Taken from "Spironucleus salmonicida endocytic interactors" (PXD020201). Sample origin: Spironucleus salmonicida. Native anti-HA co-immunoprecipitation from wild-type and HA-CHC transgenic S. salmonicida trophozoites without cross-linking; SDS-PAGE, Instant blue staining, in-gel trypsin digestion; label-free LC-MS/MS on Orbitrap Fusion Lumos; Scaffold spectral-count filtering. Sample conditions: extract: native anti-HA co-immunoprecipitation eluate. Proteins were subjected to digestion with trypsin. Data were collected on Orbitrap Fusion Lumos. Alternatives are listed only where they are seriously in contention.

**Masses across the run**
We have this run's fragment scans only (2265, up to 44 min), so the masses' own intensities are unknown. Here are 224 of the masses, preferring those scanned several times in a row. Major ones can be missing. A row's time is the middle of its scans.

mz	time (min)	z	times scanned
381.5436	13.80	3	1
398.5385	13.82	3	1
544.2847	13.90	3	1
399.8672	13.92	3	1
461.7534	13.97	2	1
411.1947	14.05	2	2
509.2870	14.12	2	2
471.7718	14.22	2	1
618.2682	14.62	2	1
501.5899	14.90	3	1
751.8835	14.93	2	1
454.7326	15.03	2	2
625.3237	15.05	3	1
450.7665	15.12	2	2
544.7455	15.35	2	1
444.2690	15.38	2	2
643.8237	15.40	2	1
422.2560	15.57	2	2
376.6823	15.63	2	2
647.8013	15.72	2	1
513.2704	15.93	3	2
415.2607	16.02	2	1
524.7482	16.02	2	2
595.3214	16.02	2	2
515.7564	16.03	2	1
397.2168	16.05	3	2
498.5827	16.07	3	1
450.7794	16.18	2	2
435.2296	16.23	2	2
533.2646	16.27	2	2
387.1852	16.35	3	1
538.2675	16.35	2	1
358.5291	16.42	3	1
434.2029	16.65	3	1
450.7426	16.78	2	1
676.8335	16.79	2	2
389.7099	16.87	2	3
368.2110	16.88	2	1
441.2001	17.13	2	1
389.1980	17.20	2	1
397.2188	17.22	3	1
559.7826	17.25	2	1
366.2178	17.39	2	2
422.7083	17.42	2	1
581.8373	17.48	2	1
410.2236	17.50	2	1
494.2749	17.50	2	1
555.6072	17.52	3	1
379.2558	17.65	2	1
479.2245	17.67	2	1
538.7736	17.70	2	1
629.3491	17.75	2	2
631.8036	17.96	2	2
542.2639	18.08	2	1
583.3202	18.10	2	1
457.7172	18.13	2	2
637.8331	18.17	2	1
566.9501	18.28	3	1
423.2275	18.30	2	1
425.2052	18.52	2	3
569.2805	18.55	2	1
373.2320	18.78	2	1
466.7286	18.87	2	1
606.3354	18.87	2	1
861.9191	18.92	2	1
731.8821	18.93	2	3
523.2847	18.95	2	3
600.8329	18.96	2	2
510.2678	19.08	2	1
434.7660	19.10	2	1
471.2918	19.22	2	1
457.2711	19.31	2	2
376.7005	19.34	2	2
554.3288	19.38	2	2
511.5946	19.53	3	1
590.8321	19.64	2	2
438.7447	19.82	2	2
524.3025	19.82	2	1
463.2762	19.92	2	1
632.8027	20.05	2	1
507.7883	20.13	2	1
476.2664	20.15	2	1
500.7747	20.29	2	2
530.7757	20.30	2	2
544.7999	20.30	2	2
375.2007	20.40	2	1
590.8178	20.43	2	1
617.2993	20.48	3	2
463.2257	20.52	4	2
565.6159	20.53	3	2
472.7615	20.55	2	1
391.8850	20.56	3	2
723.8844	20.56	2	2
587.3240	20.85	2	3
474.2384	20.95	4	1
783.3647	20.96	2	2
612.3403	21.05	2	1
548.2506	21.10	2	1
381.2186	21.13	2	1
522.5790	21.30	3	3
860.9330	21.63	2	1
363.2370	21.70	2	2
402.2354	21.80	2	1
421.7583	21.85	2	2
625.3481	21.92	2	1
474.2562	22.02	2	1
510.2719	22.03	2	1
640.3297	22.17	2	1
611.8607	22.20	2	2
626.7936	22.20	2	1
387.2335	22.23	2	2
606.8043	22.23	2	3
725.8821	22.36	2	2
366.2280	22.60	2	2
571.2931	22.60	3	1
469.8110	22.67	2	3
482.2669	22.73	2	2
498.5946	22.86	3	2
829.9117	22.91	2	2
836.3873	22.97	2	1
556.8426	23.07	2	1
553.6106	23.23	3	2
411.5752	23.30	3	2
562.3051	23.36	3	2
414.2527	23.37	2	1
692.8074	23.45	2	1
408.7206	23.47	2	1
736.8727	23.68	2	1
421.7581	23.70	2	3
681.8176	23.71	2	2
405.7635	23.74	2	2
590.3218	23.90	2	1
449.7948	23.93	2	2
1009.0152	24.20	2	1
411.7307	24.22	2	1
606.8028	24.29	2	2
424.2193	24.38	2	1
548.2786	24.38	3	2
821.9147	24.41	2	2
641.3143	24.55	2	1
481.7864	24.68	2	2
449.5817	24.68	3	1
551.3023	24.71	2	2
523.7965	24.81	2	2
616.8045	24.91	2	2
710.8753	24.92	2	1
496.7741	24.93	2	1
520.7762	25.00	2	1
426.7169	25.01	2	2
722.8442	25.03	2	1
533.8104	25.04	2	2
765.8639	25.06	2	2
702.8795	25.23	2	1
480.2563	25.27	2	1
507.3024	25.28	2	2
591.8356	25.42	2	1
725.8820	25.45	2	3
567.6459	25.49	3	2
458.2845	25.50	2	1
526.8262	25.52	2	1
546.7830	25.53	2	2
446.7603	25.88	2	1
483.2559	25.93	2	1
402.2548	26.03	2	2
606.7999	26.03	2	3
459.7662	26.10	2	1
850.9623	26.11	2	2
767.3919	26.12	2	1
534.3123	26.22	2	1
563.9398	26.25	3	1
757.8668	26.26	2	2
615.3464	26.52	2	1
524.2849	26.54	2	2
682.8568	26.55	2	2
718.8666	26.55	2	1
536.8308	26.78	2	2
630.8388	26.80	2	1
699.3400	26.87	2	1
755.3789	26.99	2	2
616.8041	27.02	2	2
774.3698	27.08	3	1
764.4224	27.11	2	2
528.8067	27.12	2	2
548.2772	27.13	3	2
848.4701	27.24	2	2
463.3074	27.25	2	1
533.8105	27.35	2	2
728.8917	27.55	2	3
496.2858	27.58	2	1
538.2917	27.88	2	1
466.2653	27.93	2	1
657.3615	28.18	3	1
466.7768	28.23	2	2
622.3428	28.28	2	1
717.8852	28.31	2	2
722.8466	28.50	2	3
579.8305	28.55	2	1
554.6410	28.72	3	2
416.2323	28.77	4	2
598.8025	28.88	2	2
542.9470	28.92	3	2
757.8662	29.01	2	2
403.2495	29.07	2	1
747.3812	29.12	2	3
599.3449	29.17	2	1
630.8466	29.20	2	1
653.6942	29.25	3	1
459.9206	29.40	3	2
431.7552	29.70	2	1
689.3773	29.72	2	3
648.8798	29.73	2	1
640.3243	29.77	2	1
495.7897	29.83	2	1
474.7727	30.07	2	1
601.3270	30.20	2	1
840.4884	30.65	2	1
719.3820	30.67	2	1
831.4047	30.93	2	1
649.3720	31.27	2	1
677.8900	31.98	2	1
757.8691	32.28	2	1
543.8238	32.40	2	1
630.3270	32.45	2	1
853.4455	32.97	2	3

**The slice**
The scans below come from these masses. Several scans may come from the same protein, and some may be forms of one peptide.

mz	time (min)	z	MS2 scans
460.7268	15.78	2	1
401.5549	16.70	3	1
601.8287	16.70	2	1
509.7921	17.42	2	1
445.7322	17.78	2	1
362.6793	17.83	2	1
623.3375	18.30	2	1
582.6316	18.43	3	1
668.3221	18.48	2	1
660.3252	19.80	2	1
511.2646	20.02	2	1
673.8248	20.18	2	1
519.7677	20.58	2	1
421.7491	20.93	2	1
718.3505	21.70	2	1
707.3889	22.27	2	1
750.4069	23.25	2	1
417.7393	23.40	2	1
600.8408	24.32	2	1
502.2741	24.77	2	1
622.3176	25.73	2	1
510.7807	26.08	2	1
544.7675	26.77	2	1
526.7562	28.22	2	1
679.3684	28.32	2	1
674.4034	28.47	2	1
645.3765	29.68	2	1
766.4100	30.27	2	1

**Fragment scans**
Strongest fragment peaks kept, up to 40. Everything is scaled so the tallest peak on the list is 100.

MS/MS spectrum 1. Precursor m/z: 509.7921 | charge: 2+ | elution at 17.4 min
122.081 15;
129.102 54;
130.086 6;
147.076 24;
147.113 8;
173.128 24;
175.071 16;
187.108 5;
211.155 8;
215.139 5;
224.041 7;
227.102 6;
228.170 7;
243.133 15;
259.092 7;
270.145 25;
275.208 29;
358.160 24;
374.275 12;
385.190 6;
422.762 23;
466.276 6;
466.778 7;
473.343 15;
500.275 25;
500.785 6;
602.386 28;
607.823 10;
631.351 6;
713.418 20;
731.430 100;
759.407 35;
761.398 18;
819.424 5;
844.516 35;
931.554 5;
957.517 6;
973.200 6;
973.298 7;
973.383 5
Marked peaks:
129.102  y1-H2O
130.086  y1-NH3
147.076  a2
147.113  y1
175.071  b2
215.139  internal-IE-CO
228.170  internal-VK
243.133  internal-IE
259.092  internal-EE
270.145  b3-H2O
275.208  y2
358.160  internal-EEV
374.275  y3
422.762  y7++
466.276  y8++
473.343  y4
500.785  parent-H2O++
602.386  y5
713.418  y6-H2O
731.430  y6
844.516  y7
931.554  y8
Sequence: SSIEEVVKK
Chance of being right: 99%

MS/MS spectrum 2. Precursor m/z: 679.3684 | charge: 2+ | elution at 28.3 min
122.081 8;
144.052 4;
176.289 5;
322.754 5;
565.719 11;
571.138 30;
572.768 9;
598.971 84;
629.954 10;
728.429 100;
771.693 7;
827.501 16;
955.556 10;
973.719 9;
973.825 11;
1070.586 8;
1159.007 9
Marked peaks:
728.429  y6
827.501  y7
955.556  y8
1070.586  y9
Sequence: SSLDQVPLELTR
Chance of being right: 90%

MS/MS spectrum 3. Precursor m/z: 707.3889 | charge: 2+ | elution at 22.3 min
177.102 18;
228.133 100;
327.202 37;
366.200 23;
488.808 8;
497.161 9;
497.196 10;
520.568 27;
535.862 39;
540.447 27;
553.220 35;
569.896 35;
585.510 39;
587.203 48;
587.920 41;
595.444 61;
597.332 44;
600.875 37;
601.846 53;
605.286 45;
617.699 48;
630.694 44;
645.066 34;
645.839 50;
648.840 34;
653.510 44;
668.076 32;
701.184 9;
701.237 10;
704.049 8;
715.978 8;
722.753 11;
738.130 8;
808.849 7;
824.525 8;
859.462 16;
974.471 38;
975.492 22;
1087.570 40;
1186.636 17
Marked peaks:
228.133  b2
327.202  b3
859.462  y7
1087.570  y9
1186.636  y10
Sequence: INVLDTQVQQQK
Chance of being right: 90%

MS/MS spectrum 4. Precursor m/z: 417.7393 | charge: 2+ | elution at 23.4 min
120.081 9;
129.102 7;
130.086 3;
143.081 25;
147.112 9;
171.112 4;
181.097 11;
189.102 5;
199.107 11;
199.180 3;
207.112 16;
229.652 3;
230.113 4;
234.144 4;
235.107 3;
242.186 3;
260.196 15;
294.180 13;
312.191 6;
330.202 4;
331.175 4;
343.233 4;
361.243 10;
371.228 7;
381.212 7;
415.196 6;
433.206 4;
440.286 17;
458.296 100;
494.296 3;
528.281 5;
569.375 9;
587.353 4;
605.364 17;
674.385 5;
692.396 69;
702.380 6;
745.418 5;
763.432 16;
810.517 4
Marked peaks:
120.081  immonium F
129.102  y1-H2O
130.086  y1-NH3
143.081  b2
147.112  y1
171.112  internal-PT-CO
181.097  internal-PT-H2O
199.107  internal-PT
207.112  internal-SF-CO
229.652  y4++
230.113  b3
235.107  internal-SF
242.186  y2-H2O
260.196  y2
294.180  y5-H2O++
312.191  internal-PTL
343.233  y3-H2O
361.243  y3
433.206  internal-SFPT
440.286  y4-H2O
458.296  y4
587.353  y5-H2O
605.364  y5
674.385  y6-H2O
692.396  y6
745.418  y7-H2O
763.432  y7
Sequence: AASFPTLK
Chance of being right: 99%

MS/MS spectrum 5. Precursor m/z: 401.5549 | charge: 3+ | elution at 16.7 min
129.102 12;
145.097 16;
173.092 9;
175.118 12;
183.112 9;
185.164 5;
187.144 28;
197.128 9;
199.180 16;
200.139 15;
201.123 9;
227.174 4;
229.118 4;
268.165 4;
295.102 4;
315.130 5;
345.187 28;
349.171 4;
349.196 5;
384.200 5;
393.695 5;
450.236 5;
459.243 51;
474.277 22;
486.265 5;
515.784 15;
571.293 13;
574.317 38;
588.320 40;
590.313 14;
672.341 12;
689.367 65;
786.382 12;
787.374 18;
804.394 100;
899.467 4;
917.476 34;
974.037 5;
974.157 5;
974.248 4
Marked peaks:
145.097  a2
173.092  b2
175.118  y1
199.180  internal-IL-CO
201.123  internal-LD-CO
227.174  internal-IL
229.118  internal-LD
268.165  b3-H2O
345.187  y6++
393.695  y7-H2O++
450.236  y8-H2O++
459.243  y8++
474.277  y4
515.784  y9++
571.293  y5-NH3
588.320  y5
672.341  y6-NH3
689.367  y6
786.382  y7-H2O
787.374  y7-NH3
804.394  y7
899.467  y8-H2O
917.476  y8
Sequence: ATILDTNGNKR
Chance of being right: 99%

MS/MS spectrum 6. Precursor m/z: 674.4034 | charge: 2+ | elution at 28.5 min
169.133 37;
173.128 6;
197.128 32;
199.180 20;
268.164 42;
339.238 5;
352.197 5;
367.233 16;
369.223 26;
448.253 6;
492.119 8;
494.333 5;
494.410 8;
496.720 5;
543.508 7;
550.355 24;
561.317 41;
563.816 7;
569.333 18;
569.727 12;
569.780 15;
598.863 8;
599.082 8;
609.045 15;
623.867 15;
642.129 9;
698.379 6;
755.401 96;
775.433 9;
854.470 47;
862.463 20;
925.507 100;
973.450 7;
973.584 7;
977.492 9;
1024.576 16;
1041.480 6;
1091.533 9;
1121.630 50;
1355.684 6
Marked peaks:
169.133  internal-PV-CO
197.128  internal-PV
199.180  a2
268.164  internal-PVA
352.197  y3-NH3
367.233  internal-PVAV
369.223  y3
494.333  b5
561.317  y11++
569.333  y5
698.379  y6
755.401  y7
854.470  y8
925.507  y9
1024.576  y10
1121.630  y11
Sequence: LLPVAVGEVTPPR
Chance of being right: 99%

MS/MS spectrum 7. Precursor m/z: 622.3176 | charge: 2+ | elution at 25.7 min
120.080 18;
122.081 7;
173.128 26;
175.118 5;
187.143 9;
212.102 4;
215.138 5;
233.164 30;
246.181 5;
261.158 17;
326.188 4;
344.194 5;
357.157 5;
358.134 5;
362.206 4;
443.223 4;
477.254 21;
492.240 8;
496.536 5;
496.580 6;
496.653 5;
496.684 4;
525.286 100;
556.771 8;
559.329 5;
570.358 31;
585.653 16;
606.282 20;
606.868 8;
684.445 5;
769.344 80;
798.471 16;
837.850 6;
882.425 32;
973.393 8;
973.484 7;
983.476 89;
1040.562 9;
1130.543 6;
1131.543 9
Marked peaks:
120.080  immonium F
175.118  y1
187.143  internal-TI-CO
215.138  internal-TI
233.164  a2
261.158  b2
344.194  b3-H2O
362.206  b3
492.240  y4
556.771  y9-H2O++
606.282  y5
769.344  y6
882.425  y7
983.476  y8
1130.543  y9
Sequence: IFTIYNTSER
Chance of being right: 99%
Likely also present: SINQDIPNIVK (2+), giving y2 246.181, b4 443.223, y5 570.358, y7 798.471, y9 1040.562

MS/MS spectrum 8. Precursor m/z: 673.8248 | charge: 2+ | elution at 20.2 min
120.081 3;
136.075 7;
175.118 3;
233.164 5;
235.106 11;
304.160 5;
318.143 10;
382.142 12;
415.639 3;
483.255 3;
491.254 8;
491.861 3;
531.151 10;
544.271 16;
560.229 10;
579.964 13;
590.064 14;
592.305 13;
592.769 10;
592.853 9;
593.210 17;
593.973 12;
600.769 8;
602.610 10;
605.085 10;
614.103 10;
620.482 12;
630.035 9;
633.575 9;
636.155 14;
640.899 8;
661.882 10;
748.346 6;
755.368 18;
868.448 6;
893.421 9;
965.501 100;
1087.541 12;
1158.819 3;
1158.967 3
Marked peaks:
136.075  immonium Y
175.118  y1
235.106  b2
318.143  b3-CH4SO
382.142  b3
483.255  y8++
491.254  y4
592.305  y5
755.368  y6
868.448  y7
965.501  y8
Sequence: YAM(ox)PLYTTTNR
Chance of being right: 99%

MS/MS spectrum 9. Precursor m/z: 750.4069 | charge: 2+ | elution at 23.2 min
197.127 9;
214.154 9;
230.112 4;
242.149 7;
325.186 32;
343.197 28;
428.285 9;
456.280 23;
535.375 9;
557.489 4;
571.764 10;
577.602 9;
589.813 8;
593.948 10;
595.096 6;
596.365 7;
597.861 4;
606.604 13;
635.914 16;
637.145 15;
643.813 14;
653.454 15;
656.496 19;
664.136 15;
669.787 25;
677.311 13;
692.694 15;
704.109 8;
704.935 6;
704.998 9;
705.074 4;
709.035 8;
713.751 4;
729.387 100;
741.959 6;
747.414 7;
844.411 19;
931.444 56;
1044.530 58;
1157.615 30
Marked peaks:
197.127  b2-H2O
214.154  internal-QI-CO
230.112  internal-TQ
242.149  internal-QI
325.186  b3-H2O
343.197  b3
428.285  a4
456.280  b4
729.387  y6
844.411  y7
931.444  y8
1044.530  y9
1157.615  y10
Sequence: ITQIISDPTEVQR
Chance of being right: 90%

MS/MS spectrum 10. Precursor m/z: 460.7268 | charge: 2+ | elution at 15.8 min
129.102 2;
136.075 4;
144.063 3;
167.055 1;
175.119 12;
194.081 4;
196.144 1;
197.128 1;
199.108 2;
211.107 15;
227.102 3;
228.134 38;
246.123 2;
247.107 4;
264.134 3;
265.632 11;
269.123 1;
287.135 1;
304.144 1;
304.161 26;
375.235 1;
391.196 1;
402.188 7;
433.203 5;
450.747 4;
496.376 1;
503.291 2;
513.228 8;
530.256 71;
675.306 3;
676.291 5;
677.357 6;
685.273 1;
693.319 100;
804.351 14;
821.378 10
Marked peaks:
136.075  immonium Y
175.119  y1
199.108  internal-PE-CO
211.107  b2-NH3
227.102  internal-PE
228.134  b2
265.632  y4++
287.135  y2-NH3
304.161  y2
391.196  b3
402.188  y6-H2O++
433.203  y3
513.228  y4-NH3
530.256  y4
675.306  y5-H2O
676.291  y5-NH3
693.319  y5
804.351  y6-NH3
821.378  y6
Sequence: VQYPEER
Chance of being right: 99%

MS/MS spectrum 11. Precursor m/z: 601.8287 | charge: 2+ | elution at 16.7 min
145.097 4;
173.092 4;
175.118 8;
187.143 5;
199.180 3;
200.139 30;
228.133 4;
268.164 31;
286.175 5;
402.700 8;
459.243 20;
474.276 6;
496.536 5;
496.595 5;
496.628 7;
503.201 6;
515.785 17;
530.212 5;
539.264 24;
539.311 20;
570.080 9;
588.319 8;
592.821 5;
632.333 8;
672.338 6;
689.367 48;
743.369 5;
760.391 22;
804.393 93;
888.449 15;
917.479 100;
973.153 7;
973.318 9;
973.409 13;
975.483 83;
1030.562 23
Same neutral mass as scan 5, at another charge and at about the same time. The peaks in common include scan 5's y1, y4, y5, y6, y7, y8, y8++ and y9++.
Marked peaks:
145.097  a2
173.092  b2
175.118  y1
268.164  b3-H2O
286.175  b3
402.700  y7++
459.243  y8++
474.276  y4
515.785  y9++
588.319  y5
592.821  parent-H2O++
672.338  y6-NH3
689.367  y6
804.393  y7
917.479  y8
1030.562  y9
Sequence: ATILDTNGNKR
Chance of being right: 99%

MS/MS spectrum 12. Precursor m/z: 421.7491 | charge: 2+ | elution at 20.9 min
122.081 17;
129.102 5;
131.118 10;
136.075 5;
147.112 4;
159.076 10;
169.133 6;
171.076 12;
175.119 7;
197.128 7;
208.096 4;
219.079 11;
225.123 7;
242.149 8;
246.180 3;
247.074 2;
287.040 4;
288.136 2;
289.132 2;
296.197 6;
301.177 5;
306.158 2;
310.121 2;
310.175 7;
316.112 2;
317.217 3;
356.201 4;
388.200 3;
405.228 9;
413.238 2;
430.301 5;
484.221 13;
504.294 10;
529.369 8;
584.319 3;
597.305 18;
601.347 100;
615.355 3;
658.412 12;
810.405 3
Marked peaks:
169.133  internal-PV-CO
175.119  y1
197.128  internal-PV
225.123  b2-NH3
242.149  b2
289.132  y2-NH3
296.197  internal-PVV
301.177  y5++
306.158  y2
388.200  y3-NH3
405.228  y3
413.238  parent-NH3++
504.294  y4
584.319  y5-NH3
601.347  y5
Sequence: IQPVVMR
Chance of being right: 99%
Likely also present: DAEVLAVK (2+), giving y1 147.112, y2 246.180, b3 316.112, y3 317.217, y4 430.301, y5 529.369, y6 658.412

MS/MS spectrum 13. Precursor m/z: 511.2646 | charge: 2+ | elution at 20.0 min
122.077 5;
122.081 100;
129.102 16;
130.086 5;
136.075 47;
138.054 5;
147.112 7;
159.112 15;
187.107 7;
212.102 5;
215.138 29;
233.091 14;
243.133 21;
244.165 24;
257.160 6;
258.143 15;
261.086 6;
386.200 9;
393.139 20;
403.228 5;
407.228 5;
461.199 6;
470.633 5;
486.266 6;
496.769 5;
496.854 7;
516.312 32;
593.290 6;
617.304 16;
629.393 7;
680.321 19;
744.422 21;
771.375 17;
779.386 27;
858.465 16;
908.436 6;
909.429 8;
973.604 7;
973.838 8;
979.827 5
Marked peaks:
129.102  y1-H2O
130.086  y1-NH3
136.075  immonium Y
147.112  y1
215.138  a2
243.133  b2
244.165  y2
258.143  internal-VSA
407.228  y3
593.290  y5
680.321  y6
779.386  y7
908.436  y8
Sequence: IEVSADYPK
Chance of being right: 99%

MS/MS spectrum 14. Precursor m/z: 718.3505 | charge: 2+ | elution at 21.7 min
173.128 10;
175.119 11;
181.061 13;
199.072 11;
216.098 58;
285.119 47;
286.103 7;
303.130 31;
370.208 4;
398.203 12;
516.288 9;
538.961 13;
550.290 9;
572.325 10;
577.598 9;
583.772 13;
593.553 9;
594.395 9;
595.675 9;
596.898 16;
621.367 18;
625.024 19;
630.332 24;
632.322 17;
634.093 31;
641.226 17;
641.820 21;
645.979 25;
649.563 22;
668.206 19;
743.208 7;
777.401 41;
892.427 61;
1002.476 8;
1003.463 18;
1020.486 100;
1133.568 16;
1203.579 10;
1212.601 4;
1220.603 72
Marked peaks:
175.119  y1
199.072  b2-NH3
216.098  b2
285.119  b3-H2O
286.103  b3-NH3
303.130  b3
398.203  b4-H2O
516.288  y4
630.332  y5
777.401  y6
892.427  y7
1002.476  y8-H2O
1003.463  y8-NH3
1020.486  y8
1133.568  y9
1203.579  y10-NH3
1220.603  y10
Sequence: SQSIQDFNNNLR
Chance of being right: 99%

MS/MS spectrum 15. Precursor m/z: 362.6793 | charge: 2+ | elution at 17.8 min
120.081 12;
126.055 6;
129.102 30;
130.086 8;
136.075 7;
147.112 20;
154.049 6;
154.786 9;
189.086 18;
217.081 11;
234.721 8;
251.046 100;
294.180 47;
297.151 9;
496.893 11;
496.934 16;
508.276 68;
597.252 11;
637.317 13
Marked peaks: no assignments
Sequence: no confident match

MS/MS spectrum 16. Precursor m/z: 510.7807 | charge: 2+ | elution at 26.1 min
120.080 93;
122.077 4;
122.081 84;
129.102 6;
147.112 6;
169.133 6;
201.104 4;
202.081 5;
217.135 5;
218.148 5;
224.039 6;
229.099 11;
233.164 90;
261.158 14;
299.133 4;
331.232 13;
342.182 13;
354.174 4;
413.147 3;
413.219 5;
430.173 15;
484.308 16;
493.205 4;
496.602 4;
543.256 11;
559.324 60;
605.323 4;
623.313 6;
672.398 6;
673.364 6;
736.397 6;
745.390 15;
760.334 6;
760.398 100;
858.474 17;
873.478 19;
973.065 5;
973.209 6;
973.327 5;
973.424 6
Marked peaks:
120.080  immonium F
129.102  y1-H2O
147.112  y1
201.104  internal-PM-CO
202.081  internal-SN
218.148  y2
229.099  internal-PM
233.164  a2
261.158  b2
299.133  internal-SNP
331.232  y3
342.182  internal-PML
413.219  internal-PMLA
430.173  internal-SNPM
559.324  y5
673.364  y6
760.398  y7
873.478  y8
Sequence: FLSNPMLAK
Chance of being right: 99%

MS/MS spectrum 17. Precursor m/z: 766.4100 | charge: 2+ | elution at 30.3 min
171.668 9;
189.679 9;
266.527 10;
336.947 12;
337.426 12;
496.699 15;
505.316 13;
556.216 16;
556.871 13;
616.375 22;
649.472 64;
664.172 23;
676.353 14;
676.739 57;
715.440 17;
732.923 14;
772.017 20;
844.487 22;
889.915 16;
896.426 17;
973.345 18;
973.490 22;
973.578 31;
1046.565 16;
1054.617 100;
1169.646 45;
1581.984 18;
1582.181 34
Marked peaks:
616.375  y5
715.440  y6
844.487  y7
1054.617  y9
1169.646  y10
Sequence: AYQDPLEVSILQR
Chance of being right: 90%

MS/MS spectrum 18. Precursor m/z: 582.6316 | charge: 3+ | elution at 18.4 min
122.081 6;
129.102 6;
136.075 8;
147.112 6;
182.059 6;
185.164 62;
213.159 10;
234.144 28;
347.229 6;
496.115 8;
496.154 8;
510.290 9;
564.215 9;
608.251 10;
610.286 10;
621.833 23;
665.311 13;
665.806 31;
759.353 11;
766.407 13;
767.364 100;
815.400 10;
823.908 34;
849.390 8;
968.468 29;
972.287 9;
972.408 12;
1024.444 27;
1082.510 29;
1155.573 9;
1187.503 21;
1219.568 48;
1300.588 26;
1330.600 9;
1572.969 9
Marked peaks:
129.102  y1-H2O
136.075  immonium Y
147.112  y1
185.164  a2
213.159  b2
234.144  y2
347.229  y3
510.290  y4
610.286  y10++
665.311  y11-H2O++
665.806  y11-NH3++
766.407  y6
767.364  y13++
815.400  y14-NH3++
823.908  y14++
968.468  y8
1082.510  y9
1219.568  y10
1330.600  y11-NH3
Sequence: VLSVQHNSDQQYISK
Chance of being right: 99%

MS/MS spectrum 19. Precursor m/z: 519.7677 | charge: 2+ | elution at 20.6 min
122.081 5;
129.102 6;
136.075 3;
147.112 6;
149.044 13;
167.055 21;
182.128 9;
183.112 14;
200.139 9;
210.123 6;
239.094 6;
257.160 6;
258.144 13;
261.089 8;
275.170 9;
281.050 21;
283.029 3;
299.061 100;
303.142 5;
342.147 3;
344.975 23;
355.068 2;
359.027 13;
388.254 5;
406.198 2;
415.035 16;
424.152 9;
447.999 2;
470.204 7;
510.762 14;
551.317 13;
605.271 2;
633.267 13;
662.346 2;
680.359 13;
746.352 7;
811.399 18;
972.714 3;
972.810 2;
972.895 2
Marked peaks:
129.102  y1-H2O
136.075  immonium Y
147.112  y1
200.139  a2
210.123  b2-H2O
257.160  y2-H2O
258.144  y2-NH3
275.170  y2
342.147  b3-NH3
388.254  y3
406.198  y6++
424.152  internal-MEY
470.204  b4-H2O
510.762  parent-H2O++
551.317  y4
633.267  b5-H2O
662.346  y5-H2O
680.359  y5
746.352  b6-H2O
811.399  y6
Sequence: QVMEYIQK
Chance of being right: 99%

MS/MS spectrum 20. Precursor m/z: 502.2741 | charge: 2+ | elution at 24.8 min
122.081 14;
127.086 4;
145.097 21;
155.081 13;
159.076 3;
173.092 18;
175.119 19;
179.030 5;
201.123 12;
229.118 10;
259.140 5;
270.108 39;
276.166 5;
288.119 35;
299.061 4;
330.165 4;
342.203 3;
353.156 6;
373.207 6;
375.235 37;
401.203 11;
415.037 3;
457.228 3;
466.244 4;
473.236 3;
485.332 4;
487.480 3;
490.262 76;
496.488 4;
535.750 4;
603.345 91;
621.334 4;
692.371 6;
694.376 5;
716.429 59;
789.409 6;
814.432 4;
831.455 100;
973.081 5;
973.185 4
Marked peaks:
145.097  a2
155.081  b2-H2O
173.092  b2
175.119  y1
201.123  internal-VT
229.118  internal-DL
259.140  y2-NH3
270.108  b3-H2O
276.166  y2
288.119  b3
330.165  internal-TDL
342.203  internal-DLL
373.207  a4
375.235  y3
401.203  b4
457.228  internal-DLLD
473.236  y4-NH3
490.262  y4
603.345  y5
716.429  y6
814.432  y7-NH3
831.455  y7
Sequence: ATDLLDVTR
Chance of being right: 99%

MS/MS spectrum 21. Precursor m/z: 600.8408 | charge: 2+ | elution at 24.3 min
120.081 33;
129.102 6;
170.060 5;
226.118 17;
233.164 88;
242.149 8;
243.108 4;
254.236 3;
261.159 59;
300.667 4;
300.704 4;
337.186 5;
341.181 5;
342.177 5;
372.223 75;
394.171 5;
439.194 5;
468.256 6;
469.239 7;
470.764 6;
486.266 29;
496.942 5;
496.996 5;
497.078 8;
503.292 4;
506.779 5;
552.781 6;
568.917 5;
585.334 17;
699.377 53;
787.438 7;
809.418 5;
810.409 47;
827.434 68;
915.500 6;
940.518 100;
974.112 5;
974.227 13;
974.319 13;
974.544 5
Marked peaks:
120.081  immonium F
129.102  y1-H2O
226.118  internal-PQ
233.164  a2
242.149  internal-IQ
243.108  internal-QN
261.159  b2
342.177  internal-QNV
372.223  y3
468.256  y4-H2O
469.239  y4-NH3
470.764  y8++
486.266  y4
585.334  y5
699.377  y6
810.409  y7-NH3
827.434  y7
940.518  y8
Sequence: FLIQNVNPQK
Chance of being right: 99%

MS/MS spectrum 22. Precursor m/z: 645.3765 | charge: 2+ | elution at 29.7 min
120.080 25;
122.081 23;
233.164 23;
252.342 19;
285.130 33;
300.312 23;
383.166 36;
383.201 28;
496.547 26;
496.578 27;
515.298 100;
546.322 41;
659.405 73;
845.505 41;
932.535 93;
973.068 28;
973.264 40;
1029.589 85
Marked peaks:
120.080  immonium F
233.164  a2
515.298  y10++
546.322  y5
659.405  y6
845.505  y8
932.535  y9
1029.589  y10
Sequence: IFPSSVLAQSIK
Chance of being right: 90%

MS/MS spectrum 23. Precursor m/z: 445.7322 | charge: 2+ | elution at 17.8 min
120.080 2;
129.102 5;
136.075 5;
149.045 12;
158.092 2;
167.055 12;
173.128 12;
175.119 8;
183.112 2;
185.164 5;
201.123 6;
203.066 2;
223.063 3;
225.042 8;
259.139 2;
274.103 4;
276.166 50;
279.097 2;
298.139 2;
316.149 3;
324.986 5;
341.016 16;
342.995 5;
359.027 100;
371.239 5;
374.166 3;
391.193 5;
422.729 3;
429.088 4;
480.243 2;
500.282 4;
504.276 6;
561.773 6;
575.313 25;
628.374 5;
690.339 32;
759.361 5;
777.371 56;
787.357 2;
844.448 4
Marked peaks:
158.092  y1-NH3
173.128  a2
175.119  y1
183.112  b2-H2O
201.123  b2
203.066  internal-SD
259.139  y2-NH3
274.103  internal-SDA
276.166  y2
298.139  b3-H2O
316.149  b3
374.166  y3-NH3
391.193  y3
504.276  y4
575.313  y5
690.339  y6
759.361  y7-H2O
777.371  y7
Sequence: ISDALDTR
Chance of being right: 99%

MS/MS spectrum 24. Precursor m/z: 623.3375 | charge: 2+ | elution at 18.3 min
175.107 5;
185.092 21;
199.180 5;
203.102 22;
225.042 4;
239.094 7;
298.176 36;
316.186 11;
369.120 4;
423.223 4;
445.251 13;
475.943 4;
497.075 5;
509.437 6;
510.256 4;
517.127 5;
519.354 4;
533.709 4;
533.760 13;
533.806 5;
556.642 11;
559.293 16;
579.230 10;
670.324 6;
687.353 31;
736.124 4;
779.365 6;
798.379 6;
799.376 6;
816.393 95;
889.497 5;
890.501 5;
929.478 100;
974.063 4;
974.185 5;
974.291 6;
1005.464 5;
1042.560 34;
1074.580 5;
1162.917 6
Marked peaks:
175.107  a2
185.092  b2-H2O
203.102  b2
298.176  b3-H2O
316.186  b3
670.324  y6-H2O
798.379  y7-H2O
799.376  y7-H2O M+1
816.393  y7
929.478  y8
1042.560  y9
Sequence: TTIIQANNDVR selected as M+1
Chance of being right: 80%

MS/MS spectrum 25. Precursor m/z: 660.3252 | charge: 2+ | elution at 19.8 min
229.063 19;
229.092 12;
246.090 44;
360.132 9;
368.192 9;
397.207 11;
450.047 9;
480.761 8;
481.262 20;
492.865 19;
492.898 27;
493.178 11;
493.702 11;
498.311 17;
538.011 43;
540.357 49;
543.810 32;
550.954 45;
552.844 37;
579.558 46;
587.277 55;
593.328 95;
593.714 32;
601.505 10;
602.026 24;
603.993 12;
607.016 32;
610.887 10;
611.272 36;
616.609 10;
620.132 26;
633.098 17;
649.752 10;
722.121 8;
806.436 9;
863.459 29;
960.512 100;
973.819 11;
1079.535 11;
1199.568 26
Marked peaks:
229.063  b2-NH3
246.090  b2
360.132  b3
368.192  internal-PGNV
397.207  y3
480.761  y9++
593.328  y5
806.436  y7
863.459  y8
960.512  y9
Sequence: MNNPGNVPVSYK
Chance of being right: 99%

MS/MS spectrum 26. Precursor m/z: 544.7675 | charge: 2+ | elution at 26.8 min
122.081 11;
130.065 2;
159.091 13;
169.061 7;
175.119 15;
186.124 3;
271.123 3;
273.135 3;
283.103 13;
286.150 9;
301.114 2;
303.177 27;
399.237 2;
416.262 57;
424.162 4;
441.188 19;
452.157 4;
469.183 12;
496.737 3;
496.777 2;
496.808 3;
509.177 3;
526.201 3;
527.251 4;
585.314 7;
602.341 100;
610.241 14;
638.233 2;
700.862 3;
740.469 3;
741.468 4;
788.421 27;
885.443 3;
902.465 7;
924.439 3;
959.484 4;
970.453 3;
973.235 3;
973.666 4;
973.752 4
Marked peaks:
159.091  immonium W
169.061  b2-H2O
175.119  y1
283.103  b3-H2O
286.150  y2-NH3
301.114  b3
303.177  y2
399.237  y3-NH3
416.262  y3
469.183  b4-H2O
585.314  y4-NH3
602.341  y4
788.421  y5
885.443  y6-NH3
902.465  y6
959.484  y7
Sequence: EGNWWIQR
Chance of being right: 99%

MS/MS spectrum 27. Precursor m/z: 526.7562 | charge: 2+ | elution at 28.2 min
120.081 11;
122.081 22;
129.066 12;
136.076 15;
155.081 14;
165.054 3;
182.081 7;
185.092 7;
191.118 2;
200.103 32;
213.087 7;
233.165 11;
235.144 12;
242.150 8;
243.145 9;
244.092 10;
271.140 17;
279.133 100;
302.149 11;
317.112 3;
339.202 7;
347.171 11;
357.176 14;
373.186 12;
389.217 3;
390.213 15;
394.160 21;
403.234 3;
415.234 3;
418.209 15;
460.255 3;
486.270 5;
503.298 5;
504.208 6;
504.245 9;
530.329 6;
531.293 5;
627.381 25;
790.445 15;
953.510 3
Marked peaks:
120.081  immonium F
129.066  b2
136.076  immonium Y
182.081  y1
185.092  internal-DP-CO
200.103  b3
213.087  internal-DP
242.150  internal-IQ
243.145  a4
244.092  internal-QD
271.140  b4
279.133  y2
357.176  internal-IQD
389.217  internal-FIQ
390.213  a5
394.160  y3
403.234  internal-AAFI
418.209  b5
460.255  internal-AFIQ
503.298  a6
504.208  y4-H2O
504.245  internal-FIQD
531.293  b6
Sequence: GAAAFIQDPY
Chance of being right: 99%
Likely also present: VYYPLLER (2+), giving y4 530.329, y5 627.381, y6 790.445, y7 953.510

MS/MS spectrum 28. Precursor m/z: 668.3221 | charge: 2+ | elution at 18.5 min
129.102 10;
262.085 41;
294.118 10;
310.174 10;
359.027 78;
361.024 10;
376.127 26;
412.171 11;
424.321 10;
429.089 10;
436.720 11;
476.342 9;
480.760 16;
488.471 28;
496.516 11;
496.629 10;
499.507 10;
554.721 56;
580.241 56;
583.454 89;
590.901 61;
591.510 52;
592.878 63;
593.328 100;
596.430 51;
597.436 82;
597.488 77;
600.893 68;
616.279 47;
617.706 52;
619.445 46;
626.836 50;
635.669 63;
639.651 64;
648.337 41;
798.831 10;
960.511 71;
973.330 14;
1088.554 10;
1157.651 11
Relative to scan 25, this peptide measures about 15.99 Da heavier. Shared peaks include that scan's y5, y9 and y9++. Moved by the same mass: scan 25's b2 to 262.085, b3 to 376.127.
Marked peaks:
129.102  y1-H2O
262.085  b2
310.174  y2
376.127  b3
480.760  y9++
580.241  b6-CH4SO
593.328  y5
960.511  y9
Sequence: M(ox)NNPGNVPVSYK
Chance of being right: 90%

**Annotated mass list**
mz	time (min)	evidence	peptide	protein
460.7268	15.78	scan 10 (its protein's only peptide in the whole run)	VQYPEER	Ribosomal protein L44 (V6LD05) (rests on one peptide)
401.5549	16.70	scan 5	ATILDTNGNKR	a variant or close relative of Uncharacterized protein (V6LQ64)
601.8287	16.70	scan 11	ATILDTNGNKR	a variant or close relative of Uncharacterized protein (V6LQ64)
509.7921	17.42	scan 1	SSIEEVVKK	Uncharacterized protein (V6LQ64)
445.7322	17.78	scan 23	ISDALDTR	Dynein heavy chain (V6LE55)
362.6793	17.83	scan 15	no label	-
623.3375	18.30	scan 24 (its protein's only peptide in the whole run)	TTIIQANNDVR selected as M+1 (uncertain)	Uncharacterized protein (V6M6I5), if the peptide is right (rests on one peptide)
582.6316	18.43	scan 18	VLSVQHNSDQQYISK	Uncharacterized protein (V6LY96)
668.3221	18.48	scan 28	M(ox)NNPGNVPVSYK	MSP domain-containing protein (V6LSL1)
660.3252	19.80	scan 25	MNNPGNVPVSYK	MSP domain-containing protein (V6LSL1)
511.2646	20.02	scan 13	IEVSADYPK	MSP domain-containing protein (V6LSL1)
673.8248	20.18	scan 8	YAM(ox)PLYTTTNR	Dynein heavy chain (V6LE55)
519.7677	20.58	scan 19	QVMEYIQK	Dynein heavy chain (V6LE55)
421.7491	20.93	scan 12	IQPVVMR	MSP domain-containing protein (V6LSL1)
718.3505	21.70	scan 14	SQSIQDFNNNLR	Uncharacterized protein (V6LQ64)
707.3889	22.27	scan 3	INVLDTQVQQQK	MSP domain-containing protein (V6LSL1)
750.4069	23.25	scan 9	ITQIISDPTEVQR	Uncharacterized protein (V6LQ64)
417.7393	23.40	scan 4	AASFPTLK	Dynein heavy chain (V6LE55)
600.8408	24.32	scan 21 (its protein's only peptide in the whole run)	FLIQNVNPQK	Uncharacterized protein (A0A9P8LYG5) (rests on one peptide)
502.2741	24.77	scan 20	ATDLLDVTR	MSP domain-containing protein (V6LSL1)
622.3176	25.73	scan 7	IFTIYNTSER	MSP domain-containing protein (V6LSL1)
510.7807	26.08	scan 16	FLSNPMLAK	Uncharacterized protein (V6LQ64)
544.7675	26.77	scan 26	EGNWWIQR	Dynein heavy chain (V6LE55)
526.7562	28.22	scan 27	GAAAFIQDPY	Dynein heavy chain (V6LE55)
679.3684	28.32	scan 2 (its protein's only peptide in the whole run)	SSLDQVPLELTR	Outer dynein arm-docking complex subunit 4 (V6LDJ5) (rests on one peptide)
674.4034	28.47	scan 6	LLPVAVGEVTPPR	MSP domain-containing protein (V6LSL1)
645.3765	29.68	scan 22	IFPSSVLAQSIK	Dynein heavy chain (V6LE55)
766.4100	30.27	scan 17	AYQDPLEVSILQR	Uncharacterized protein (V6LY96)

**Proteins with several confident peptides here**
- Scans 1, 5, 9, 11, 14 and 16: 5 peptides of Uncharacterized protein (SS50377_13591, V6LQ64) or of its close relatives.
- Scans 3, 6, 7, 12, 13, 20, 25 and 28: 7 peptides of MSP domain-containing protein (SS50377_12295, V6LSL1). These scans cover residues 430-438, 658-667, 945-951, 1257-1265, 1527-1539, 1544-1555 and 1623-1634 of its 2059 residues.
- Scans 4, 8, 19, 22, 23, 26 and 27: 7 peptides of Dynein heavy chain (SS50377_18281, V6LE55). These scans cover residues 4089-4100, 4225-4232, 4271-4278, 4428-4435, 4595-4605 and 4629-4646 of its 4646 residues.
- Scans 17 and 18: 2 peptides of Uncharacterized protein (SS50377_11284, V6LY96). These scans cover residues 255-267 and 931-945 of its 1717 residues.